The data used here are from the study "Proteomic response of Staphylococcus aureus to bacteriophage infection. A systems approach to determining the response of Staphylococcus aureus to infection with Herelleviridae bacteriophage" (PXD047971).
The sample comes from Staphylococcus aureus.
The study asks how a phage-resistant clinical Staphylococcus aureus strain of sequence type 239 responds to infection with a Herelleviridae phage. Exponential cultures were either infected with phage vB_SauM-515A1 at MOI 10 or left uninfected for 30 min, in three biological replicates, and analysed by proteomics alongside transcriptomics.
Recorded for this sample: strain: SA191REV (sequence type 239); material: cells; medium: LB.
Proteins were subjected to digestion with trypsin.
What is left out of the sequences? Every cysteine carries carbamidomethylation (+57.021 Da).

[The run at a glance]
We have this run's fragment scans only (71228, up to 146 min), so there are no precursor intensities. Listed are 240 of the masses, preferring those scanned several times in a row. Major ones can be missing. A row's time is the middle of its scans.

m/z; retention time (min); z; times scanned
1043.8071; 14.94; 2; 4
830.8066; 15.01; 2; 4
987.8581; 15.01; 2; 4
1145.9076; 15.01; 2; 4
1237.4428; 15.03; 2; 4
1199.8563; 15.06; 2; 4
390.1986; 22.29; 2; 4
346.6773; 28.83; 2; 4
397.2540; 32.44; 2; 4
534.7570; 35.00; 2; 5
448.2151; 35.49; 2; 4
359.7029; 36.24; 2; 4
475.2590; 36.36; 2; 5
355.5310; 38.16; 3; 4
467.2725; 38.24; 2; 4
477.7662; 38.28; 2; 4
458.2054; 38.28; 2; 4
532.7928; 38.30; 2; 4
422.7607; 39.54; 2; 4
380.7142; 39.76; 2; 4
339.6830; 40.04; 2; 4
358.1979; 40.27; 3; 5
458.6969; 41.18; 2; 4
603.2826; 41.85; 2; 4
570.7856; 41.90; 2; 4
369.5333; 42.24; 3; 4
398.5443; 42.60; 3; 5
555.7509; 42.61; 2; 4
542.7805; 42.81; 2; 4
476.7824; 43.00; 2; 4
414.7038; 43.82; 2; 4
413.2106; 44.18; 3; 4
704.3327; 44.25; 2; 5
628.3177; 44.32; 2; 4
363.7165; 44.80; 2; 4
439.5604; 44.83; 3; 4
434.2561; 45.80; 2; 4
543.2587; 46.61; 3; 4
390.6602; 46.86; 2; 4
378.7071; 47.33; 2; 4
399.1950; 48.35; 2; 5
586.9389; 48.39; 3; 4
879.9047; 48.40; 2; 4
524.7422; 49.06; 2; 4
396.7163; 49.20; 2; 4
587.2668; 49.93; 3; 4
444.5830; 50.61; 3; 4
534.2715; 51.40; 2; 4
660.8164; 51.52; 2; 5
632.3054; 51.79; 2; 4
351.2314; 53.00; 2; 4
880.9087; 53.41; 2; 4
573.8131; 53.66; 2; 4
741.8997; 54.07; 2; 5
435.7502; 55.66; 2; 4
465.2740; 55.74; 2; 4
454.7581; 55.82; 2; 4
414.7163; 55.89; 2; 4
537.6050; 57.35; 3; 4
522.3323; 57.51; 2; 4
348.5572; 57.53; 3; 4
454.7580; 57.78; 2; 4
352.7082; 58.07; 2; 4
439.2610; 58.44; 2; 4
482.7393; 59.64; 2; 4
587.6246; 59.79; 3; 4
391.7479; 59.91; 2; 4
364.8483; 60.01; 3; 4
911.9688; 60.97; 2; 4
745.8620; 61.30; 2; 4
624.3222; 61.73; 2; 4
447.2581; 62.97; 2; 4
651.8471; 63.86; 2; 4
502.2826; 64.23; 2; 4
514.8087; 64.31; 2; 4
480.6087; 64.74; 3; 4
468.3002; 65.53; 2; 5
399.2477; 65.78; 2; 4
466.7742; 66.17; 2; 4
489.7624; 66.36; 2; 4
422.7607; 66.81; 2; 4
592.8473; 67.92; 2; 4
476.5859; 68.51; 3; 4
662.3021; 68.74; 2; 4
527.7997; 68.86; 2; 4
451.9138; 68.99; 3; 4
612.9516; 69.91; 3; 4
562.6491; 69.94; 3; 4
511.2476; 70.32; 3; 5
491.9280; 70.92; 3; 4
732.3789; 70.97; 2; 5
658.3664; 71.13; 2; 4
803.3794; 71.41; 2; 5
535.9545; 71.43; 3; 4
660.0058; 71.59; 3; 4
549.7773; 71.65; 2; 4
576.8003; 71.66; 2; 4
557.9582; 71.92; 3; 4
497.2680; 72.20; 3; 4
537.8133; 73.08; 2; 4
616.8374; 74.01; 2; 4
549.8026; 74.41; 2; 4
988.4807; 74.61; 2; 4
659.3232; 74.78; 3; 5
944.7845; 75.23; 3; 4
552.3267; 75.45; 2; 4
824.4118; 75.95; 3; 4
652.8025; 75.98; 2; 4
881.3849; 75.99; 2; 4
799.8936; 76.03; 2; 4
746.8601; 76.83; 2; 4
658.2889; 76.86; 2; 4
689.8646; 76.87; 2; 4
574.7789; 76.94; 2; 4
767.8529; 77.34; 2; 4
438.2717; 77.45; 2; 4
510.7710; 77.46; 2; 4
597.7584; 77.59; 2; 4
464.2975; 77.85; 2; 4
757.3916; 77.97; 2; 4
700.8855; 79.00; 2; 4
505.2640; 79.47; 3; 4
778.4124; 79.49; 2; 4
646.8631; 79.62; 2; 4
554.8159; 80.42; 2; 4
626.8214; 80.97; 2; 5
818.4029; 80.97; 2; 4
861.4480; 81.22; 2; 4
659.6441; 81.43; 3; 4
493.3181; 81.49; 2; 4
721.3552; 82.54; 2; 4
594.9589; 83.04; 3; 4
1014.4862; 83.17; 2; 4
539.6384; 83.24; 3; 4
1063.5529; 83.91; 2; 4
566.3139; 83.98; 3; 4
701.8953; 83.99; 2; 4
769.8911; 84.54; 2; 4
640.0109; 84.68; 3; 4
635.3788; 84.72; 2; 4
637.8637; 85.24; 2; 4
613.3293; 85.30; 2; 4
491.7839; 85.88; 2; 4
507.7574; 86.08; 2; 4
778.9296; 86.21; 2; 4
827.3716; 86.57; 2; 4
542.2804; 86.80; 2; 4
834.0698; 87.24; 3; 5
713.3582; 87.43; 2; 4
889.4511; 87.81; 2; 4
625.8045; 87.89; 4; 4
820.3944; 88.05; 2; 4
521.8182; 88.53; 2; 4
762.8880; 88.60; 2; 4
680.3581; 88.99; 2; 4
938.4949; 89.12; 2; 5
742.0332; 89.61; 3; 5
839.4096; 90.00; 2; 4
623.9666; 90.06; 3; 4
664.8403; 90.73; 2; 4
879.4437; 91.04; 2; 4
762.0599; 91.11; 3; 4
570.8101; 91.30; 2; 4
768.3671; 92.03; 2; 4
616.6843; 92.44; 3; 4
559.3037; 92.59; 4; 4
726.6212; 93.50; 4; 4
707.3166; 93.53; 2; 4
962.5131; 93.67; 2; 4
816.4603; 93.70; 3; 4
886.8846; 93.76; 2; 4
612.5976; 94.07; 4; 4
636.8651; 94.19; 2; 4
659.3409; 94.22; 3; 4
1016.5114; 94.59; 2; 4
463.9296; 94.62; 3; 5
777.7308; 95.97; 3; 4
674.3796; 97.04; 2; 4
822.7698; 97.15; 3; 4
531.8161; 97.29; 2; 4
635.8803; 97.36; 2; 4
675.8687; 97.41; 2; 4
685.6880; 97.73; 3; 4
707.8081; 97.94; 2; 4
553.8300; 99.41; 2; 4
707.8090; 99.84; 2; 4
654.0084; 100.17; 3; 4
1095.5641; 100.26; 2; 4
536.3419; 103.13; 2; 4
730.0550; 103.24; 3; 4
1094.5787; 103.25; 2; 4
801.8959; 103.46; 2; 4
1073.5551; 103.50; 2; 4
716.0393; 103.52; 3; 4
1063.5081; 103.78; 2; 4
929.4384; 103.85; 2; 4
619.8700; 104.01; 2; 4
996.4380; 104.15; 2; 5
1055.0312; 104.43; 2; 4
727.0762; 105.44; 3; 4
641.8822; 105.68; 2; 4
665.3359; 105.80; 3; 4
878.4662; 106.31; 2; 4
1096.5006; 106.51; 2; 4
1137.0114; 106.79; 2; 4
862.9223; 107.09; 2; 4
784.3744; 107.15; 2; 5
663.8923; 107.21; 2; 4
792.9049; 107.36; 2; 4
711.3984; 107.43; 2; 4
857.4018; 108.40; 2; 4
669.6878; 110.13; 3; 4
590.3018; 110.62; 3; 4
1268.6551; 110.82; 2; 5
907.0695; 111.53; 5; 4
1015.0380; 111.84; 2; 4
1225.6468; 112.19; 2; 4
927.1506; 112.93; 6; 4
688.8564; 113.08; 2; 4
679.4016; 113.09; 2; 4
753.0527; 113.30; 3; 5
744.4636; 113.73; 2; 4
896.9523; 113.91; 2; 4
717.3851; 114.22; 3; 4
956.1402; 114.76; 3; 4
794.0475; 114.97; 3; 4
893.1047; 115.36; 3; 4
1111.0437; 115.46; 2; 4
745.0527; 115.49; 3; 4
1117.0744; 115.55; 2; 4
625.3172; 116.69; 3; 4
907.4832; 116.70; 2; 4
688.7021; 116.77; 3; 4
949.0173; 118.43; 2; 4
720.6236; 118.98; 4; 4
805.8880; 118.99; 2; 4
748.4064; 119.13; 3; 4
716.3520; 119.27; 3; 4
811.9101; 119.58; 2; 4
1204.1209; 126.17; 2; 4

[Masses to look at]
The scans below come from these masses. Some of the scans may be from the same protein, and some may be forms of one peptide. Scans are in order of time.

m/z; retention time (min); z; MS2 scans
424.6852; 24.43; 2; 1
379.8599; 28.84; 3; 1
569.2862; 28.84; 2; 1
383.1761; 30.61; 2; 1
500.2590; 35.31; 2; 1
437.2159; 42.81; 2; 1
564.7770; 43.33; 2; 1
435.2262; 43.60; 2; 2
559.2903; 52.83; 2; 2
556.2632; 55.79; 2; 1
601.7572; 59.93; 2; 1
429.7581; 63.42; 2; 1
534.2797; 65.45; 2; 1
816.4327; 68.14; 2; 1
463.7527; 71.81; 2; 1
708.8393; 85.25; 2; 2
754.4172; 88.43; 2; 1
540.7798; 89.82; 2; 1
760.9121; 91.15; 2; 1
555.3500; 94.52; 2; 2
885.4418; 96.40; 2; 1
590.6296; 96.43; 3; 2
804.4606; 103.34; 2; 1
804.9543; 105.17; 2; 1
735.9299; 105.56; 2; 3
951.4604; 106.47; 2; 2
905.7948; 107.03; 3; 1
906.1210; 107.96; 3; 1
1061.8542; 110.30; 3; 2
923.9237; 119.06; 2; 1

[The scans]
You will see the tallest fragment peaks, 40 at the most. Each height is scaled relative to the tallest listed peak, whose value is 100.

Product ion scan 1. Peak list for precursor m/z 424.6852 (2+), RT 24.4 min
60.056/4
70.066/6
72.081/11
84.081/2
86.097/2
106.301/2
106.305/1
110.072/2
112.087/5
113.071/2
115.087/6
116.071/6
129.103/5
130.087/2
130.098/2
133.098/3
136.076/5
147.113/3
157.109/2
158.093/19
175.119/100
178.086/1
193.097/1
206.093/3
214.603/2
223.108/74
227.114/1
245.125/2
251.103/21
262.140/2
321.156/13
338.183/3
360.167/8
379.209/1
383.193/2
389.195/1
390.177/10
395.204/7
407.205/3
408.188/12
Hits: unassigned

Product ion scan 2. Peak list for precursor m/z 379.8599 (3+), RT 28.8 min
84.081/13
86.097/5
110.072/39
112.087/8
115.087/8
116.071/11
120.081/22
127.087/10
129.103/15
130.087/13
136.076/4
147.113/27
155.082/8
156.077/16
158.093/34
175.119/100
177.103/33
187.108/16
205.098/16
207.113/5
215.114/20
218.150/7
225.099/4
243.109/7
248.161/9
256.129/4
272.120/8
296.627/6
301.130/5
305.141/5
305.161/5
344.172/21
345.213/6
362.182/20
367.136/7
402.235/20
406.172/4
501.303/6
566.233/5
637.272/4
Hits:
1. AQHNDAVGPTK [near certain]
From: NAD-specific glutamate dehydrogenase (gluD, Q99VD0)
Peak labels: 84.081 (imm(K-NH3)) | 110.072 (imm(H)) | 116.071 (y2-NH3 2+) | 129.103 (y1-H2O) | 130.087 (y1-NH3) | 147.113 (y1) | 248.161 (y2) | 256.129 (int. GPT) | 345.213 (y3) | 367.136 (int. HND) | 402.235 (y4) | 501.303 (y5) | 566.233 (b5) | 637.272 (b6)

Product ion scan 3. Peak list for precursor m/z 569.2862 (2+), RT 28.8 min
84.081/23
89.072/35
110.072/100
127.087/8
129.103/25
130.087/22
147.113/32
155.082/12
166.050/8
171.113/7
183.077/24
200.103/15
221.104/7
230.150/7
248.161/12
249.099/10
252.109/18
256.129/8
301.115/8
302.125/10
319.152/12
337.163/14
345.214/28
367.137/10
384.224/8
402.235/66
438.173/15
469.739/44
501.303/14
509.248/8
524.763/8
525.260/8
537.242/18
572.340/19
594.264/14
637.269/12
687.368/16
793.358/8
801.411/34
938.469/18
Same neutral mass as scan 2, at another charge and at about the same time. The peaks in common include scan 2's b6, y1, y2, y3, y4 and y5.
Hits:
1. AQHNDAVGPTK [near certain]
From: NAD-specific glutamate dehydrogenase (gluD, Q99VD0)
Peak labels: 84.081 (imm(K-NH3)) | 110.072 (imm(H)) | 127.087 (int. GP-CO) | 129.103 (y1-H2O) | 130.087 (y1-NH3) | 147.113 (y1) | 155.082 (int. GP) | 171.113 (int. AV) | 183.077 (b2-NH3) | 200.103 (b2) | 230.150 (y2-H2O) | 248.161 (y2) | 252.109 (int. HN) | 256.129 (int. GPT) | 301.115 (int. NDA) | 319.152 (b3-H2O) | 337.163 (b3) | 345.214 (y3) | 367.137 (int. HND) | 384.224 (y4-H2O) | 402.235 (y4) | 438.173 (int. HNDA) | 469.739 (y9 2+) | 501.303 (y5) | 524.763 (y10-H2O 2+) | 525.260 (y10-NH3 2+) | 572.340 (y6) | 637.269 (b6) | 687.368 (y7) | 793.358 (b8) | 801.411 (y8) | 938.469 (y9)

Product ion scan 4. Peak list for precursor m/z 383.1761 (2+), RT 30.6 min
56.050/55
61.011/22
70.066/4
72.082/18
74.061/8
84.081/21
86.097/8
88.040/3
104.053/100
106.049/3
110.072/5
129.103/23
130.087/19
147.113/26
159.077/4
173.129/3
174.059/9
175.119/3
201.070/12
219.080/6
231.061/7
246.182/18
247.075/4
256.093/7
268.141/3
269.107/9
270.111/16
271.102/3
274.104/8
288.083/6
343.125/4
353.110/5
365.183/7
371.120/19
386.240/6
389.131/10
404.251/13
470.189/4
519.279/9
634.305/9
Hits:
1. MDDGTVK [very likely]
From: NAD-specific glutamate dehydrogenase (gluD, Q99VD0)
Peak labels: 72.082 (imm(V)) | 74.061 (imm(T)) | 84.081 (imm(K-NH3)) | 88.040 (imm(D)) | 104.053 (imm(M)) | 129.103 (y1-H2O) | 130.087 (y1-NH3) | 147.113 (y1) | 159.077 (int. GT) | 219.080 (a2) | 231.061 (int. DD) | 246.182 (y2) | 247.075 (b2) | 256.093 (int. DGT-H2O) | 274.104 (int. DGT) | 288.083 (int. DDG) | 386.240 (y4-H2O) | 389.131 (int. DDGT) | 404.251 (y4) | 519.279 (y5) | 634.305 (y6)

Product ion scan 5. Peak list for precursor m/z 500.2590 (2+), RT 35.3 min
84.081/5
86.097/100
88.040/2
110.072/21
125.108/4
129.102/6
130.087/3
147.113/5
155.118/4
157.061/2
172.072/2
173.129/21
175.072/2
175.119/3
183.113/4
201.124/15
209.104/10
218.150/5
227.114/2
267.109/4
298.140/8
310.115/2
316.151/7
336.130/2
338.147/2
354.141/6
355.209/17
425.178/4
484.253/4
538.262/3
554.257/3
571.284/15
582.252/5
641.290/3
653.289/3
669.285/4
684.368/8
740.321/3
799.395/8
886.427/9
Hits:
1. LSDLSEHAK [near certain]
From: NupC/NupG family nucleoside CNT transporter (D7S40_13770, A0A641A439)
Peak labels: 84.081 (imm(K-NH3)) | 86.097 (imm(L/I)) | 88.040 (imm(D)) | 110.072 (imm(H)) | 129.102 (y1-H2O) | 130.087 (y1-NH3) | 147.113 (y1) | 173.129 (a2) | 183.113 (b2-H2O) | 201.124 (b2) | 209.104 (int. HA) | 218.150 (y2) | 267.109 (int. EH) | 298.140 (b3-H2O) | 316.151 (b3) | 336.130 (int. SEH-H2O) | 338.147 (int. EHA) | 354.141 (int. SEH) | 355.209 (y3) | 425.178 (int. SEHA) | 484.253 (y4) | 554.257 (y5-NH3) | 571.284 (y5) | 684.368 (y6) | 799.395 (y7) | 886.427 (y8)

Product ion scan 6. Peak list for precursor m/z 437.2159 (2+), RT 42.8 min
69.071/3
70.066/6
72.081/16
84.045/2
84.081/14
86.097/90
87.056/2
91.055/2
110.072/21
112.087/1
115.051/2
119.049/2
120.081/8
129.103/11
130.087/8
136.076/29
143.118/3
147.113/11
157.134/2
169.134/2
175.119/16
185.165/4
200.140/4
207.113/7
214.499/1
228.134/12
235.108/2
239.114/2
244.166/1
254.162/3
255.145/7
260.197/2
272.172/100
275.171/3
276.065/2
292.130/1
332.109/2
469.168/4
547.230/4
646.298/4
Hits:
1. GGIVCDPR [near certain]
From: NAD-specific glutamate dehydrogenase (gluD, Q99VD0)
Peak labels: 70.066 (imm(P)) | 72.081 (imm(V)) | 86.097 (imm(L/I)) | 87.056 (a2) | 112.087 (imm(R-NH3)) | 115.051 (b2) | 175.119 (y1) | 200.140 (a3) | 228.134 (b3) | 254.162 (y2-H2O) | 255.145 (y2-NH3) | 272.172 (y2) | 276.065 (int. CD) | 547.230 (y4) | 646.298 (y5)

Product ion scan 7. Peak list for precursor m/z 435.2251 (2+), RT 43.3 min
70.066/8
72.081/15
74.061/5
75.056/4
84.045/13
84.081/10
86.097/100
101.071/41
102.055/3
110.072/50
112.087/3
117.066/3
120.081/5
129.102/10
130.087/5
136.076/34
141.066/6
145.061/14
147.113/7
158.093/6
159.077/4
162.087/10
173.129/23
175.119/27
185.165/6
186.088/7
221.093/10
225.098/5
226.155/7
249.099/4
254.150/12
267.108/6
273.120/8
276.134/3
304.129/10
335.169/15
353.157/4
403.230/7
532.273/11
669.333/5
Hits:
1. SIHEVER [very likely]
From: NAD-specific glutamate dehydrogenase (gluD, Q99VD0)
Peak labels: 72.081 (imm(V)) | 84.045 (imm(E-H2O)) | 86.097 (imm(L/I)) | 102.055 (imm(E)) | 110.072 (imm(H)) | 112.087 (imm(R-NH3)) | 158.093 (y1-NH3) | 173.129 (a2) | 175.119 (y1) | 249.099 (int. HE-H2O) | 267.108 (int. HE) | 335.169 (y5 2+) | 403.230 (y3) | 532.273 (y4) | 669.333 (y5)

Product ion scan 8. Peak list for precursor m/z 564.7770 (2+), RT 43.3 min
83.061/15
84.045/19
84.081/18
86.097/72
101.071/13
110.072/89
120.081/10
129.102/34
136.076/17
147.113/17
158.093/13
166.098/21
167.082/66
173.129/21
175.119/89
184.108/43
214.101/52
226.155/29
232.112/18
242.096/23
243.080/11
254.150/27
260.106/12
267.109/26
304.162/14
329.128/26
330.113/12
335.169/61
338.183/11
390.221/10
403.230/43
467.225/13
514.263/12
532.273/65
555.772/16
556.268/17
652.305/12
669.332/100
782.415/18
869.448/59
Against scan 7, the neutral mass is about 259.10 Da heavier. Recurring here: scan 7's y1, y3, y4, y5 and y5 2+.
Hits:
1. QMSIHEVER [near certain]
From: NAD-specific glutamate dehydrogenase (gluD, Q99VD0)
Peak labels: 84.045 (imm(E-H2O)) | 86.097 (imm(L/I)) | 101.071 (a1) | 110.072 (imm(H)) | 158.093 (y1-NH3) | 175.119 (y1) | 232.112 (a2) | 242.096 (b2-H2O) | 243.080 (b2-NH3) | 260.106 (b2) | 267.109 (int. HE) | 304.162 (y2) | 329.128 (b3-H2O) | 330.113 (b3-NH3) | 335.169 (y5 2+) | 338.183 (int. SIH) | 403.230 (y3) | 467.225 (int. SIHE) | 514.263 (y4-H2O) | 532.273 (y4) | 555.772 (prec-H2O 2+) | 556.268 (prec-NH3 2+) | 652.305 (y5-NH3) | 669.332 (y5) | 782.415 (y6) | 869.448 (y7)

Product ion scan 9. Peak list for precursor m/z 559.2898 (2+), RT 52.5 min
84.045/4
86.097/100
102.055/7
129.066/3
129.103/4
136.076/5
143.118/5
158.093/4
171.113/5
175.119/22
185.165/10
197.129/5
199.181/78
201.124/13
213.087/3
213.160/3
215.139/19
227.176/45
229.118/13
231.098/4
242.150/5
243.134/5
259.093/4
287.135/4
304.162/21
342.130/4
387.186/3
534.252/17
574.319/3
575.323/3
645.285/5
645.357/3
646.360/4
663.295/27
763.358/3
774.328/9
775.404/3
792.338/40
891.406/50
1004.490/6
Hits:
1. LLVEETEER [near certain]
From: NupC/NupG family nucleoside CNT transporter (D7S40_13770, A0A641A439)
Peak labels: 84.045 (imm(E-H2O)) | 86.097 (imm(L/I)) | 102.055 (imm(E)) | 158.093 (y1-NH3) | 175.119 (y1) | 185.165 (int. LV-CO) | 199.181 (a2) | 201.124 (int. VE-CO) | 213.087 (int. ET-H2O) | 213.160 (int. LV) | 227.176 (b2) | 229.118 (int. VE) | 231.098 (int. ET) | 259.093 (int. EE) | 287.135 (y2-NH3) | 304.162 (y2) | 534.252 (y4) | 645.285 (y5-H2O) | 663.295 (y5) | 774.328 (y6-H2O) | 792.338 (y6) | 891.406 (y7) | 1004.490 (y8)

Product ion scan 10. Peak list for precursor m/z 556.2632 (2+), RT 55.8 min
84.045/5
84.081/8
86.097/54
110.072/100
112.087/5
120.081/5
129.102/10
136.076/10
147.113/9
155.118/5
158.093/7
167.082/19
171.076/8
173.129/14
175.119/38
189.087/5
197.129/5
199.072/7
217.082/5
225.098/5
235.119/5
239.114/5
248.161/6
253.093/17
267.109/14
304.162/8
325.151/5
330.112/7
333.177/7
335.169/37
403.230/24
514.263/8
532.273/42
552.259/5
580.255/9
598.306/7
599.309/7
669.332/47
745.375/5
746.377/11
Compared with scan 8, the neutral mass is about 17.03 Da lighter. Shared peaks include scan 8's y1, y2, y3, y4, y5 and y5 2+.
Hits:
1. [Gln->pyro-Glu]-QMSIHEVER [near certain]
From: NAD-specific glutamate dehydrogenase (gluD, Q99VD0)
Peak labels: 84.045 (a1) | 86.097 (imm(L/I)) | 110.072 (imm(H)) | 112.087 (imm(R-NH3)) | 158.093 (y1-NH3) | 175.119 (y1) | 239.114 (int. HE-CO) | 267.109 (int. HE) | 304.162 (y2) | 330.112 (b3) | 335.169 (y5 2+) | 403.230 (y3) | 514.263 (y4-H2O) | 532.273 (y4) | 552.259 (a5) | 580.255 (b5) | 669.332 (y5)

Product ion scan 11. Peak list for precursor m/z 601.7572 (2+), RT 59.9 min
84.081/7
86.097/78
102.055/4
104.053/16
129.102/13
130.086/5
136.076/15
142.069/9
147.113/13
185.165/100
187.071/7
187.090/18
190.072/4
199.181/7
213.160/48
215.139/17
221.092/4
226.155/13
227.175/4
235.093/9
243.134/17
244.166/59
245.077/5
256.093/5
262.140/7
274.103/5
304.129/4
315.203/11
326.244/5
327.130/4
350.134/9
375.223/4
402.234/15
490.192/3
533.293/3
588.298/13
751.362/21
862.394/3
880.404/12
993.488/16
Hits:
1. MMDEYSALDK [very likely]
From: NAD-specific glutamate dehydrogenase (gluD, Q99VD0)
Peak labels: 84.081 (imm(K-NH3)) | 86.097 (imm(L/I)) | 102.055 (imm(E)) | 104.053 (imm(M)) | 129.102 (y1-H2O) | 130.086 (y1-NH3) | 136.076 (imm(Y)) | 147.113 (y1) | 235.093 (a2) | 245.077 (b2-H2O) | 262.140 (y2) | 375.223 (y3) | 533.293 (y5)

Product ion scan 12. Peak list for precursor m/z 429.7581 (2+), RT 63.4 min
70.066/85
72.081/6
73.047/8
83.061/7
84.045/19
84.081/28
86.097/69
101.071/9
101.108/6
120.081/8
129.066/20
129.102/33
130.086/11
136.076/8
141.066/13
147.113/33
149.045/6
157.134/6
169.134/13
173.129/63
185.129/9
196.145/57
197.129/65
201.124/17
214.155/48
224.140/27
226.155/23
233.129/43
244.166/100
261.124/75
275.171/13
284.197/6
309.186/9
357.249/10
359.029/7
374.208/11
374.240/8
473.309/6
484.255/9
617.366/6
Hits:
1. QLPYIPK [very likely]
From: NupC/NupG family nucleoside CNT transporter (D7S40_13770, A0A641A439)
Peak labels: 70.066 (imm(P)) | 84.045 (imm(Q-NH3)) | 84.081 (imm(K-NH3)) | 86.097 (imm(L/I)) | 101.071 (a1) | 101.108 (imm(K)) | 129.102 (y1-H2O) | 130.086 (y1-NH3) | 136.076 (imm(Y)) | 147.113 (y1) | 214.155 (a2) | 224.140 (b2-H2O) | 226.155 (y2-H2O) | 233.129 (int. PY-CO) | 244.166 (y2) | 261.124 (int. PY) | 309.186 (y5 2+) | 357.249 (y3) | 374.208 (int. LPY) | 484.255 (b4-H2O) | 617.366 (y5)

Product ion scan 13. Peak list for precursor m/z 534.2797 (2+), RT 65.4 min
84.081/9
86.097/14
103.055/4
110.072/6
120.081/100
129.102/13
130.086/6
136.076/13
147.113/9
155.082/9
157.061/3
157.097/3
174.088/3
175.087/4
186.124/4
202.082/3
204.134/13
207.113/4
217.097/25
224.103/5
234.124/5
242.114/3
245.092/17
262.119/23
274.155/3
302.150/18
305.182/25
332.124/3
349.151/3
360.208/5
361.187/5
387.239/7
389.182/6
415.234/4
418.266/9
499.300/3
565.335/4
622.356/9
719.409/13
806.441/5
Hits:
1. FNSPGFITGK [near certain]
From: NAD-specific glutamate dehydrogenase (gluD, Q99VD0)
Peak labels: 84.081 (imm(K-NH3)) | 86.097 (imm(L/I)) | 120.081 (imm(F)) | 129.102 (y1-H2O) | 130.086 (y1-NH3) | 147.113 (y1) | 155.082 (int. PG) | 174.088 (int. NS-CO) | 186.124 (y2-H2O) | 202.082 (int. NS) | 204.134 (y2) | 224.103 (int. SPG-H2O) | 234.124 (a2) | 242.114 (int. SPG) | 245.092 (b2-NH3) | 262.119 (b2) | 302.150 (int. PGF) | 305.182 (y3) | 332.124 (b3-NH3) | 349.151 (b3) | 360.208 (y7 2+) | 389.182 (int. SPGF) | 415.234 (int. PGFI) | 418.266 (y4) | 565.335 (y5) | 622.356 (y6) | 719.409 (y7) | 806.441 (y8)

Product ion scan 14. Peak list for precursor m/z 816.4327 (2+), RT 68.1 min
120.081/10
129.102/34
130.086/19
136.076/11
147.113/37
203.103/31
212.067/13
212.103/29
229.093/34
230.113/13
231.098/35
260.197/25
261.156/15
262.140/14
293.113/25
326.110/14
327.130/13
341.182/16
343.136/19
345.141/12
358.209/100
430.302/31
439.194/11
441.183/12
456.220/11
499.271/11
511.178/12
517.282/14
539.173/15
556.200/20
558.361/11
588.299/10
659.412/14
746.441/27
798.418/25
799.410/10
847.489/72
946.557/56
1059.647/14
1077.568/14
Hits:
1. TENNNLVTSTQGIIK [near certain]
From: NAD-specific glutamate dehydrogenase (gluD, Q99VD0)
Peak labels: 129.102 (y1-H2O) | 130.086 (y1-NH3) | 147.113 (y1) | 203.103 (a2) | 212.103 (int. TQ-H2O) | 229.093 (int. NN) | 230.113 (int. TQ) | 231.098 (b2) | 260.197 (y2) | 327.130 (b3-H2O) | 343.136 (int. NNN) | 345.141 (b3) | 430.302 (y4) | 456.220 (int. NNNL) | 556.200 (b5-NH3) | 558.361 (y5) | 659.412 (y6) | 746.441 (y7) | 847.489 (y8) | 946.557 (y9) | 1059.647 (y10)

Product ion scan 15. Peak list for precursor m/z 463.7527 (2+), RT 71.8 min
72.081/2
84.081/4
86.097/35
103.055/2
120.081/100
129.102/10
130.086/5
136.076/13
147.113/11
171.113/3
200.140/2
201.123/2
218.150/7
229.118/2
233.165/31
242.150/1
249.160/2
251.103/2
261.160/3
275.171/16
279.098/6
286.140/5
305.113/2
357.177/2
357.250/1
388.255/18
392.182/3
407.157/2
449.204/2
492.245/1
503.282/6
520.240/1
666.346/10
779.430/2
Hits:
1. FLYDLGAK [near certain]
From: NAD-specific glutamate dehydrogenase (gluD, Q99VD0)
Peak labels: 84.081 (imm(K-NH3)) | 86.097 (imm(L/I)) | 120.081 (imm(F)) | 129.102 (y1-H2O) | 130.086 (y1-NH3) | 136.076 (imm(Y)) | 147.113 (y1) | 171.113 (int. LG) | 200.140 (y2-H2O) | 201.123 (y2-NH3) | 218.150 (y2) | 229.118 (int. DL) | 233.165 (a2) | 242.150 (int. LGA) | 251.103 (int. YD-CO) | 261.160 (b2) | 275.171 (y3) | 279.098 (int. YD) | 286.140 (int. DLG) | 357.177 (int. DLGA) | 388.255 (y4) | 392.182 (int. LYD) | 449.204 (int. YDLG) | 503.282 (y5) | 666.346 (y6) | 779.430 (y7)

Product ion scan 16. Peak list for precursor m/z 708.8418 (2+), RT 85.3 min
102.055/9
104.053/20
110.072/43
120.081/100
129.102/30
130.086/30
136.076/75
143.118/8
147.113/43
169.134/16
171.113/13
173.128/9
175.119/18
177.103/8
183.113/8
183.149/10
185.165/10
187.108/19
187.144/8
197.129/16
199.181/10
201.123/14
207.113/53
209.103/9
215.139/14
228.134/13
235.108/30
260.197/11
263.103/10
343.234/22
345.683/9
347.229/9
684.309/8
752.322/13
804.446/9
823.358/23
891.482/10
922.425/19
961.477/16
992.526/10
Hits:
1. LGFDEGM[Oxidation]YDLIK [very likely]
From: NAD-specific glutamate dehydrogenase (gluD, Q99VD0)
Peak labels: 102.055 (imm(E)) | 104.053 (imm(M)) | 120.081 (imm(F)) | 129.102 (y1-H2O) | 130.086 (y1-NH3) | 136.076 (imm(Y)) | 143.118 (a2) | 147.113 (y1) | 171.113 (b2) | 260.197 (y2)

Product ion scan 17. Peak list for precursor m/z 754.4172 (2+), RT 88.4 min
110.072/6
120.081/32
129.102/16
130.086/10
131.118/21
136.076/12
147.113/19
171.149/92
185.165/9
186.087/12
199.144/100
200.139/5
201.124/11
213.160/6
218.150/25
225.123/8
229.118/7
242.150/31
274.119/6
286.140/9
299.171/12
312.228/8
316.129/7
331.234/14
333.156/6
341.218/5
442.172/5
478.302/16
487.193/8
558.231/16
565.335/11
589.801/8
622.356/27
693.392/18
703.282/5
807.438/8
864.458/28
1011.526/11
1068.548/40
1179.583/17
Hits:
1. VVIQGFGNAGSFLAK [near certain]
From: NAD-specific glutamate dehydrogenase (gluD, Q99VD0)
Peak labels: 120.081 (imm(F)) | 129.102 (y1-H2O) | 130.086 (y1-NH3) | 147.113 (y1) | 171.149 (a2) | 185.165 (int. VI-CO) | 186.087 (int. QG) | 199.144 (b2) | 200.139 (y2-H2O) | 201.124 (y2-NH3) | 213.160 (int. VI) | 218.150 (y2) | 242.150 (int. IQ) | 299.171 (int. IQG) | 312.228 (b3) | 331.234 (y3) | 333.156 (int. QGF) | 341.218 (int. VIQ) | 478.302 (y4) | 565.335 (y5) | 589.801 (y12-H2O 2+) | 622.356 (y6) | 693.392 (y7) | 807.438 (y8) | 864.458 (y9) | 1011.526 (y10) | 1068.548 (y11) | 1179.583 (y12-NH3)

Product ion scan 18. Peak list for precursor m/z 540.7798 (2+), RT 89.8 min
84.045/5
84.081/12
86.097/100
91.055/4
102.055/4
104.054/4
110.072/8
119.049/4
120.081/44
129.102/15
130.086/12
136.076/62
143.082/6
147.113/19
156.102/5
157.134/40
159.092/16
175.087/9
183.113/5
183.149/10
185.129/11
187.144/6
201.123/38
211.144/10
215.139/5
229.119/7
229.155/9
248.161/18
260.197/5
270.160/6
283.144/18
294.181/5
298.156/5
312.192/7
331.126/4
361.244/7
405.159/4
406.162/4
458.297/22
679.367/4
Hits:
1. ALSMWMTLK [long shot]
From: NAD-specific glutamate dehydrogenase (gluD, Q99VD0), if the peptide is right
Peak labels: 84.081 (imm(K-NH3)) | 86.097 (imm(L/I)) | 104.054 (imm(M)) | 129.102 (y1-H2O) | 130.086 (y1-NH3) | 147.113 (y1) | 157.134 (a2) | 159.092 (imm(W)) | 185.129 (b2) | 260.197 (y2) | 361.244 (y3) | 405.159 (int. SMW)

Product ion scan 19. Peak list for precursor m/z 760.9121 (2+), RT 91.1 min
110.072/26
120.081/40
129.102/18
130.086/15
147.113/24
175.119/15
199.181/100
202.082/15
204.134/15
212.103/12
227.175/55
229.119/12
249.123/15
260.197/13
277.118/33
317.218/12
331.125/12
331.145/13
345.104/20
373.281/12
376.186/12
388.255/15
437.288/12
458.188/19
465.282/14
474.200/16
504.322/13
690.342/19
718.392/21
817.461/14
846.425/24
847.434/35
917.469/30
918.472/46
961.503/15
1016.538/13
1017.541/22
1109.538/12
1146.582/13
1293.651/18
Hits:
1. LLSNEFVAMQALGK [near certain]
From: NupC/NupG family nucleoside CNT transporter (D7S40_13770, A0A641A439)
Peak labels: 120.081 (imm(F)) | 129.102 (y1-H2O) | 130.086 (y1-NH3) | 147.113 (y1) | 199.181 (a2) | 204.134 (y2) | 227.175 (b2) | 317.218 (y3) | 331.125 (int. SNE) | 331.145 (int. AMQ) | 376.186 (int. EFV) | 388.255 (y4) | 718.392 (y7) | 817.461 (y8)

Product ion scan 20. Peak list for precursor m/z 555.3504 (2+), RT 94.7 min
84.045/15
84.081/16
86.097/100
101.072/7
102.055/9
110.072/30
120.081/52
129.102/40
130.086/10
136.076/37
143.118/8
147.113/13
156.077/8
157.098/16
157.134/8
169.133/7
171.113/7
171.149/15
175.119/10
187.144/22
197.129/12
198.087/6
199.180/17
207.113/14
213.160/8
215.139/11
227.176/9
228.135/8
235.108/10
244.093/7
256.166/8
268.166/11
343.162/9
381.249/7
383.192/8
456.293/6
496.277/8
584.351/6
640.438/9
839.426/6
Hits: none found

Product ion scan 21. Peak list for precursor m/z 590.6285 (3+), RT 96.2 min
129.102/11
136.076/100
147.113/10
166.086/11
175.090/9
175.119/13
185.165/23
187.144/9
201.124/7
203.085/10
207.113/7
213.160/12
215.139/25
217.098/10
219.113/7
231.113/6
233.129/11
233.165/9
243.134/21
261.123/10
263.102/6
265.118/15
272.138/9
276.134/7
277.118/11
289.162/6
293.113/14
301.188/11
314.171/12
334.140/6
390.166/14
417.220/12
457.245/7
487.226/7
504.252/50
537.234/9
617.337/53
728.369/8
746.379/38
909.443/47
Hits:
1. LEAAFDTIYELSQNR [near certain]
From: NAD-specific glutamate dehydrogenase (gluD, Q99VD0)
Peak labels: 136.076 (imm(Y)) | 175.119 (y1) | 201.124 (int. LS) | 215.139 (a2) | 219.113 (int. AF) | 243.134 (b2) | 263.102 (int. FD) | 265.118 (int. YE-CO) | 272.138 (y2-NH3) | 289.162 (y2) | 293.113 (int. YE) | 314.171 (b3) | 334.140 (int. AFD) | 417.220 (y3) | 487.226 (y4-NH3) | 504.252 (y4) | 617.337 (y5) | 728.369 (y6-H2O) | 746.379 (y6) | 909.443 (y7)

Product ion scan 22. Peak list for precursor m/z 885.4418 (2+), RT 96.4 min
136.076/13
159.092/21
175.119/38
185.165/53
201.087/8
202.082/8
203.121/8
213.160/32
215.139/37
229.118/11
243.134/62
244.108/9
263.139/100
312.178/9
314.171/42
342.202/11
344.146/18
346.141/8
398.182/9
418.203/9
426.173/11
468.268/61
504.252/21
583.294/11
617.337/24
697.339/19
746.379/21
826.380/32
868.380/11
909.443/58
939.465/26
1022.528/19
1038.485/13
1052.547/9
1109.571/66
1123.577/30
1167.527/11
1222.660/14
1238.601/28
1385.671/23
The same neutral mass as scan 21, in a different charge state and at about the same time. The peaks in common include that scan's b2, b3, y1, y4, y5, y6 and y7.
Hits:
1. LEAAFDTIYELSQNR [near certain]
From: NAD-specific glutamate dehydrogenase (gluD, Q99VD0)
Peak labels: 136.076 (imm(Y)) | 175.119 (y1) | 201.087 (int. EA) | 215.139 (a2) | 243.134 (b2) | 314.171 (b3) | 504.252 (y4) | 617.337 (y5) | 746.379 (y6) | 909.443 (y7) | 1022.528 (y8) | 1123.577 (y9) | 1238.601 (y10) | 1385.671 (y11)

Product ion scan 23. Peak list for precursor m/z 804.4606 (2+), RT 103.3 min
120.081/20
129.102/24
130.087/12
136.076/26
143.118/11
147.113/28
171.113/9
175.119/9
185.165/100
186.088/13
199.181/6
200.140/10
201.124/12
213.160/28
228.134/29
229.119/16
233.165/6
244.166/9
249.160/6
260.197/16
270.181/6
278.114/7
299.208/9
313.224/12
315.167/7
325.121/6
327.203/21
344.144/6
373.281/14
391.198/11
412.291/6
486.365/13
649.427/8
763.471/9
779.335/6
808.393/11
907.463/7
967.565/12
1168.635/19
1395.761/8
Hits:
1. VIGGISNGFNYLLLK [near certain]
From: NupC/NupG family nucleoside CNT transporter (D7S40_13770, A0A641A439)
Peak labels: 120.081 (imm(F)) | 129.102 (y1-H2O) | 130.087 (y1-NH3) | 136.076 (imm(Y)) | 143.118 (int. IG-CO) | 147.113 (y1) | 171.113 (int. IG) | 185.165 (a2) | 201.124 (int. IS) | 213.160 (b2) | 228.134 (int. IGG) | 260.197 (y2) | 270.181 (b3) | 278.114 (int. NY) | 299.208 (a4) | 315.167 (int. ISN) | 327.203 (b4) | 373.281 (y3) | 391.198 (int. NYL) | 486.365 (y4) | 649.427 (y5) | 763.471 (y6) | 967.565 (y8) | 1168.635 (y10) | 1395.761 (y13)

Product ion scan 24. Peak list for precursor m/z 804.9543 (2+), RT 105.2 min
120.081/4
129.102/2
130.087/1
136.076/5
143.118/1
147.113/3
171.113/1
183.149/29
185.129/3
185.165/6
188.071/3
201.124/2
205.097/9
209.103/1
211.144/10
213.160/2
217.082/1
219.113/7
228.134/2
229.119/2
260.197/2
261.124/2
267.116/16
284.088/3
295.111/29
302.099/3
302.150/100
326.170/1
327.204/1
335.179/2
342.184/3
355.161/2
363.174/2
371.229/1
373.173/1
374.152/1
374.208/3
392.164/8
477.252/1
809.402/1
Hits:
1. VIGGISN[Deamidated]GFNYLLLK [toss-up]
2. VIGGISNGFN[Deamidated]YLLLK [long shot]
The peaks do not settle the modification site.
From: NupC/NupG family nucleoside CNT transporter (D7S40_13770, A0A641A439), if the peptide is right
Peak labels, taking the likeliest candidate: 120.081 (imm(F)) | 129.102 (y1-H2O) | 130.087 (y1-NH3) | 136.076 (imm(Y)) | 147.113 (y1) | 185.165 (a2) | 213.160 (b2) | 260.197 (y2) | 327.204 (b4)

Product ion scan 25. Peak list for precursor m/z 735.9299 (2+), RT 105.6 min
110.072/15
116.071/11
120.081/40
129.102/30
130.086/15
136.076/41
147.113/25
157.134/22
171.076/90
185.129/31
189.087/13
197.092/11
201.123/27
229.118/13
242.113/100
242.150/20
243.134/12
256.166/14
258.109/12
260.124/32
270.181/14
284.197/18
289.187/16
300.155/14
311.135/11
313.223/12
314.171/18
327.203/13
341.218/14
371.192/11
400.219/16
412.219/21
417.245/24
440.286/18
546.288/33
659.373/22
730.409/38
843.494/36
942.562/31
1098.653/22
Hits:
1. STALGVVIAIEQAAK [near certain]
From: NAD-specific glutamate dehydrogenase (gluD, Q99VD0)
Peak labels: 129.102 (y1-H2O) | 130.086 (y1-NH3) | 147.113 (y1) | 157.134 (int. AL-CO) | 171.076 (b2-H2O) | 185.129 (int. AL) | 189.087 (b2) | 201.123 (y2-NH3) | 242.113 (b3-H2O) | 242.150 (int. ALG) | 243.134 (int. IE) | 256.166 (int. GVV) | 258.109 (int. EQ) | 260.124 (b3) | 270.181 (int. LGV) | 284.197 (int. VIA) | 289.187 (y3) | 314.171 (int. AIE) | 341.218 (int. ALGV) | 371.192 (int. IEQ) | 400.219 (y4-NH3) | 412.219 (b5-H2O) | 417.245 (y4) | 546.288 (y5) | 659.373 (y6) | 730.409 (y7) | 843.494 (y8) | 942.562 (y9) | 1098.653 (y11)

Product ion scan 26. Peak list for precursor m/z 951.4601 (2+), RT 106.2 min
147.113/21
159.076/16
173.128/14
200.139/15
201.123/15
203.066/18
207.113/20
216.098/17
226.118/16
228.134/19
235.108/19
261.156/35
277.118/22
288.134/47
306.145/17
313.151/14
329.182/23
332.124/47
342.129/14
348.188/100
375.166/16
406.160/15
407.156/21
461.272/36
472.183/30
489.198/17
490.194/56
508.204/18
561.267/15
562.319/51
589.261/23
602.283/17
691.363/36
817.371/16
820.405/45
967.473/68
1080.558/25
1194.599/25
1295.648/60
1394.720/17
Hits:
1. DSFGTVTNLFEETISNK [near certain]
From: NAD-specific glutamate dehydrogenase (gluD, Q99VD0)
Peak labels: 147.113 (y1) | 159.076 (int. GT) | 173.128 (int. TV-CO) | 200.139 (int. NL-CO) | 201.123 (int. TV) | 203.066 (b2) | 207.113 (int. SF-CO) | 216.098 (int. TN) | 228.134 (int. NL) | 235.108 (int. SF) | 261.156 (y2) | 277.118 (int. FE) | 288.134 (int. FGT-H2O) | 306.145 (int. FGT) | 329.182 (int. TNL) | 332.124 (b3-H2O) | 348.188 (y3) | 406.160 (int. FEE) | 407.156 (b4) | 461.272 (y4) | 490.194 (b5-H2O) | 508.204 (b5) | 562.319 (y5) | 589.261 (b6-H2O) | 691.363 (y6) | 820.405 (y7) | 967.473 (y8) | 1080.558 (y9) | 1194.599 (y10) | 1295.648 (y11) | 1394.720 (y12)

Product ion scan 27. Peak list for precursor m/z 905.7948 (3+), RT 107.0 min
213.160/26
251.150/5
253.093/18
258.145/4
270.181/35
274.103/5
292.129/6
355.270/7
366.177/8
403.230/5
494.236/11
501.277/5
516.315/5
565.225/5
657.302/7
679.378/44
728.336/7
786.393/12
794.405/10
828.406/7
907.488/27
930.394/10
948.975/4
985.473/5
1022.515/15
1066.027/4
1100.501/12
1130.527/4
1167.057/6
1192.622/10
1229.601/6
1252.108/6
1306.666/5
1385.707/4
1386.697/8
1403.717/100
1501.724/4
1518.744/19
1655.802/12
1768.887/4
Hits:
1. IVGISDAYGALHDPNGLDIDYLLDR [near certain]
From: NAD-specific glutamate dehydrogenase (gluD, Q99VD0)
Peak labels: 213.160 (b2) | 251.150 (int. LH) | 253.093 (int. HD) | 258.145 (int. GIS) | 270.181 (b3) | 274.103 (int. SDA) | 292.129 (int. AYG) | 366.177 (int. LHD) | 403.230 (y3) | 516.315 (y4) | 679.378 (y5) | 794.405 (y6) | 828.406 (y14 2+) | 907.488 (y7) | 948.975 (y17 2+) | 1022.515 (y8) | 1066.027 (y19 2+) | 1167.057 (y21 2+) | 1192.622 (y10) | 1252.108 (y23 2+) | 1306.666 (y11) | 1385.707 (y12-H2O) | 1386.697 (y12-NH3) | 1403.717 (y12) | 1501.724 (y13-NH3) | 1518.744 (y13) | 1655.802 (y14) | 1768.887 (y15)

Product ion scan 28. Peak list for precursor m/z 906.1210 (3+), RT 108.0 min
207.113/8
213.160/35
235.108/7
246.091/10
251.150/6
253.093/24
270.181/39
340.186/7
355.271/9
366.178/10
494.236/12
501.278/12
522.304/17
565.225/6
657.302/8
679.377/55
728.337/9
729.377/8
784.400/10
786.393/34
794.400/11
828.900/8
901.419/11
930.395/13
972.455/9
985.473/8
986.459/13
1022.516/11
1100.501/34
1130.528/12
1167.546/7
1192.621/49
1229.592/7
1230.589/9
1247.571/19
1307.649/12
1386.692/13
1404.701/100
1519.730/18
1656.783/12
Relative to scan 27, this peptide measures about 0.98 Da heavier. The peaks in common include scan 27's b2, b3, y5, y6, y8 and y10. Moved by the same mass, divided by the ion's charge: that scan's y11 to 1307.649, y12 to 1404.701, y13 to 1519.730, y14 to 1656.783, y14 2+ to 828.900.
Hits:
1. IVGISDAYGALHDPN[Deamidated]GLDIDYLLDR [very likely]
From: NAD-specific glutamate dehydrogenase (gluD, Q99VD0)
Peak labels: 207.113 (int. AY-CO) | 213.160 (b2) | 235.108 (int. AY) | 251.150 (int. LH) | 253.093 (int. HD) | 270.181 (b3) | 366.178 (int. LHD) | 679.377 (y5) | 794.400 (y6) | 828.900 (y14 2+) | 1022.516 (y8) | 1167.546 (y21 2+) | 1192.621 (y10) | 1307.649 (y11) | 1386.692 (y12-H2O) | 1404.701 (y12) | 1519.730 (y13) | 1656.783 (y14)

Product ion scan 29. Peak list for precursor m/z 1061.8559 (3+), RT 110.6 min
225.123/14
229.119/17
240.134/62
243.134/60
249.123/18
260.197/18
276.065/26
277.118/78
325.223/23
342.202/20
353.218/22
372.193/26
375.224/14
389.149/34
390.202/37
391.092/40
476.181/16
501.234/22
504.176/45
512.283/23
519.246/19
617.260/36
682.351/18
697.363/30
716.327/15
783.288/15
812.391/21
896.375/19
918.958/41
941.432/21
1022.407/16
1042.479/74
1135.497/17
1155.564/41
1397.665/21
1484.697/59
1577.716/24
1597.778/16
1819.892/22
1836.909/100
Hits:
1. ELFELDCDILVPAAISNQITEDNAHDIK [near certain]
From: NAD-specific glutamate dehydrogenase (gluD, Q99VD0)
Peak labels: 225.123 (b2-H2O) | 229.119 (int. LD) | 240.134 (int. PAA) | 243.134 (b2) | 249.123 (int. FE-CO) | 260.197 (y2) | 276.065 (int. DC) | 277.118 (int. FE) | 342.202 (int. DIL) | 353.218 (int. PAAI) | 372.193 (b3-H2O) | 375.224 (y3) | 389.149 (int. LDC) | 390.202 (b3) | 391.092 (int. DCD) | 501.234 (b4-H2O) | 504.176 (int. LDCD) | 512.283 (y4) | 519.246 (b4) | 697.363 (y6) | 812.391 (y7) | 918.958 (y17 2+) | 941.432 (y8) | 1022.407 (b8) | 1042.479 (y9) | 1135.497 (b9) | 1155.564 (y10) | 1397.665 (y12) | 1484.697 (y13) | 1597.778 (y14) | 1819.892 (y17-NH3) | 1836.909 (y17)

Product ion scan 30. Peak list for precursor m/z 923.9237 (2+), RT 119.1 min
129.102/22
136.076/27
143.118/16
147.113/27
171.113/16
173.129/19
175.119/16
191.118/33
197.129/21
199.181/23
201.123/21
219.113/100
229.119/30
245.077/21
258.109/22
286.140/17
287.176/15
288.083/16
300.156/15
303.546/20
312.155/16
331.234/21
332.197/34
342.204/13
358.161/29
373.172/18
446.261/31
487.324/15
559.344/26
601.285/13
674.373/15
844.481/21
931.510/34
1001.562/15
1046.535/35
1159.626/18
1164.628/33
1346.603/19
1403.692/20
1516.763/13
Hits: unassigned
Several fragments fit a peptide of similar m/z: FAILDEIDSGLDIDALK/2 at m/z 924.49, with 147.113 (y1) | 219.113 (b2) | 331.234 (y3) | 332.197 (b3) | 446.261 (y4) | 559.344 (y5) | 674.373 (y6) | 844.481 (y8) | 931.510 (y9) | 1046.535 (y10) | 1159.626 (y11) | 1403.692 (y13)

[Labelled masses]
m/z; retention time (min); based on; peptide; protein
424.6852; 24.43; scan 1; unlabelled; -
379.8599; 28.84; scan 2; AQHNDAVGPTK; gluD
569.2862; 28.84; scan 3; AQHNDAVGPTK; gluD
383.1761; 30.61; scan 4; MDDGTVK; gluD
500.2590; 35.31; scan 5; LSDLSEHAK; NupC/NupG family nucleoside CNT transporter (A0A641A439)
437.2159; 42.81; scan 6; GGIVCDPR; gluD
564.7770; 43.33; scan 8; QMSIHEVER; gluD
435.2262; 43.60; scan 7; SIHEVER; gluD
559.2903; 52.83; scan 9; LLVEETEER; NupC/NupG family nucleoside CNT transporter (A0A641A439)
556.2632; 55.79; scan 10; [Gln->pyro-Glu]-QMSIHEVER; gluD
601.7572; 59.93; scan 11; MMDEYSALDK; gluD
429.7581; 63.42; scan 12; QLPYIPK; NupC/NupG family nucleoside CNT transporter (A0A641A439)
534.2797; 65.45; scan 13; FNSPGFITGK; gluD
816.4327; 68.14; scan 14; TENNNLVTSTQGIIK; gluD
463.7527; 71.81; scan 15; FLYDLGAK; gluD
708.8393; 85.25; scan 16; LGFDEGM[Oxidation]YDLIK; gluD
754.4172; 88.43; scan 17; VVIQGFGNAGSFLAK; gluD
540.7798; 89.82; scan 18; ALSMWMTLK (only a guess); gluD, if the peptide is right
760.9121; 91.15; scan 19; LLSNEFVAMQALGK; NupC/NupG family nucleoside CNT transporter (A0A641A439)
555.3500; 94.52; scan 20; unlabelled; -
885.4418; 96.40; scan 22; LEAAFDTIYELSQNR; gluD
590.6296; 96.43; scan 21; LEAAFDTIYELSQNR; gluD
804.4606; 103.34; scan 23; VIGGISNGFNYLLLK; NupC/NupG family nucleoside CNT transporter (A0A641A439)
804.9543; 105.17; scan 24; VIGGISN[Deamidated]GFNYLLLK (only a guess); NupC/NupG family nucleoside CNT transporter (A0A641A439), if the peptide is right
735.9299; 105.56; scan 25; STALGVVIAIEQAAK; gluD
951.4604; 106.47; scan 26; DSFGTVTNLFEETISNK; gluD
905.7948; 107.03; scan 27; IVGISDAYGALHDPNGLDIDYLLDR; gluD
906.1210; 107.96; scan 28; IVGISDAYGALHDPN[Deamidated]GLDIDYLLDR; gluD
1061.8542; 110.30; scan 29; ELFELDCDILVPAAISNQITEDNAHDIK; gluD
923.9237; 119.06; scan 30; unlabelled; -

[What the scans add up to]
- Scans 2, 3, 4, 6, 7, 8, 10, 11, 13, 14, 15, 16, 17, 21, 22, 25, 26, 27, 28 and 29: 16 peptides of NAD-specific glutamate dehydrogenase (gluD, Q99VD0). These scans cover residues 2-16, 22-33, 47-53, 60-70, 107-123, 157-176, 189-203, 214-261, 263-307 and 374-388 of its 414 residues. Scan 18 may belong here too.
- Scans 5, 9, 12, 19 and 23: 5 peptides of NupC/NupG family nucleoside CNT transporter (D7S40_13770, A0A641A439). These scans cover residues 55-69, 158-164, 225-233 and 322-344 of its 404 residues. Scan 24 may belong here too.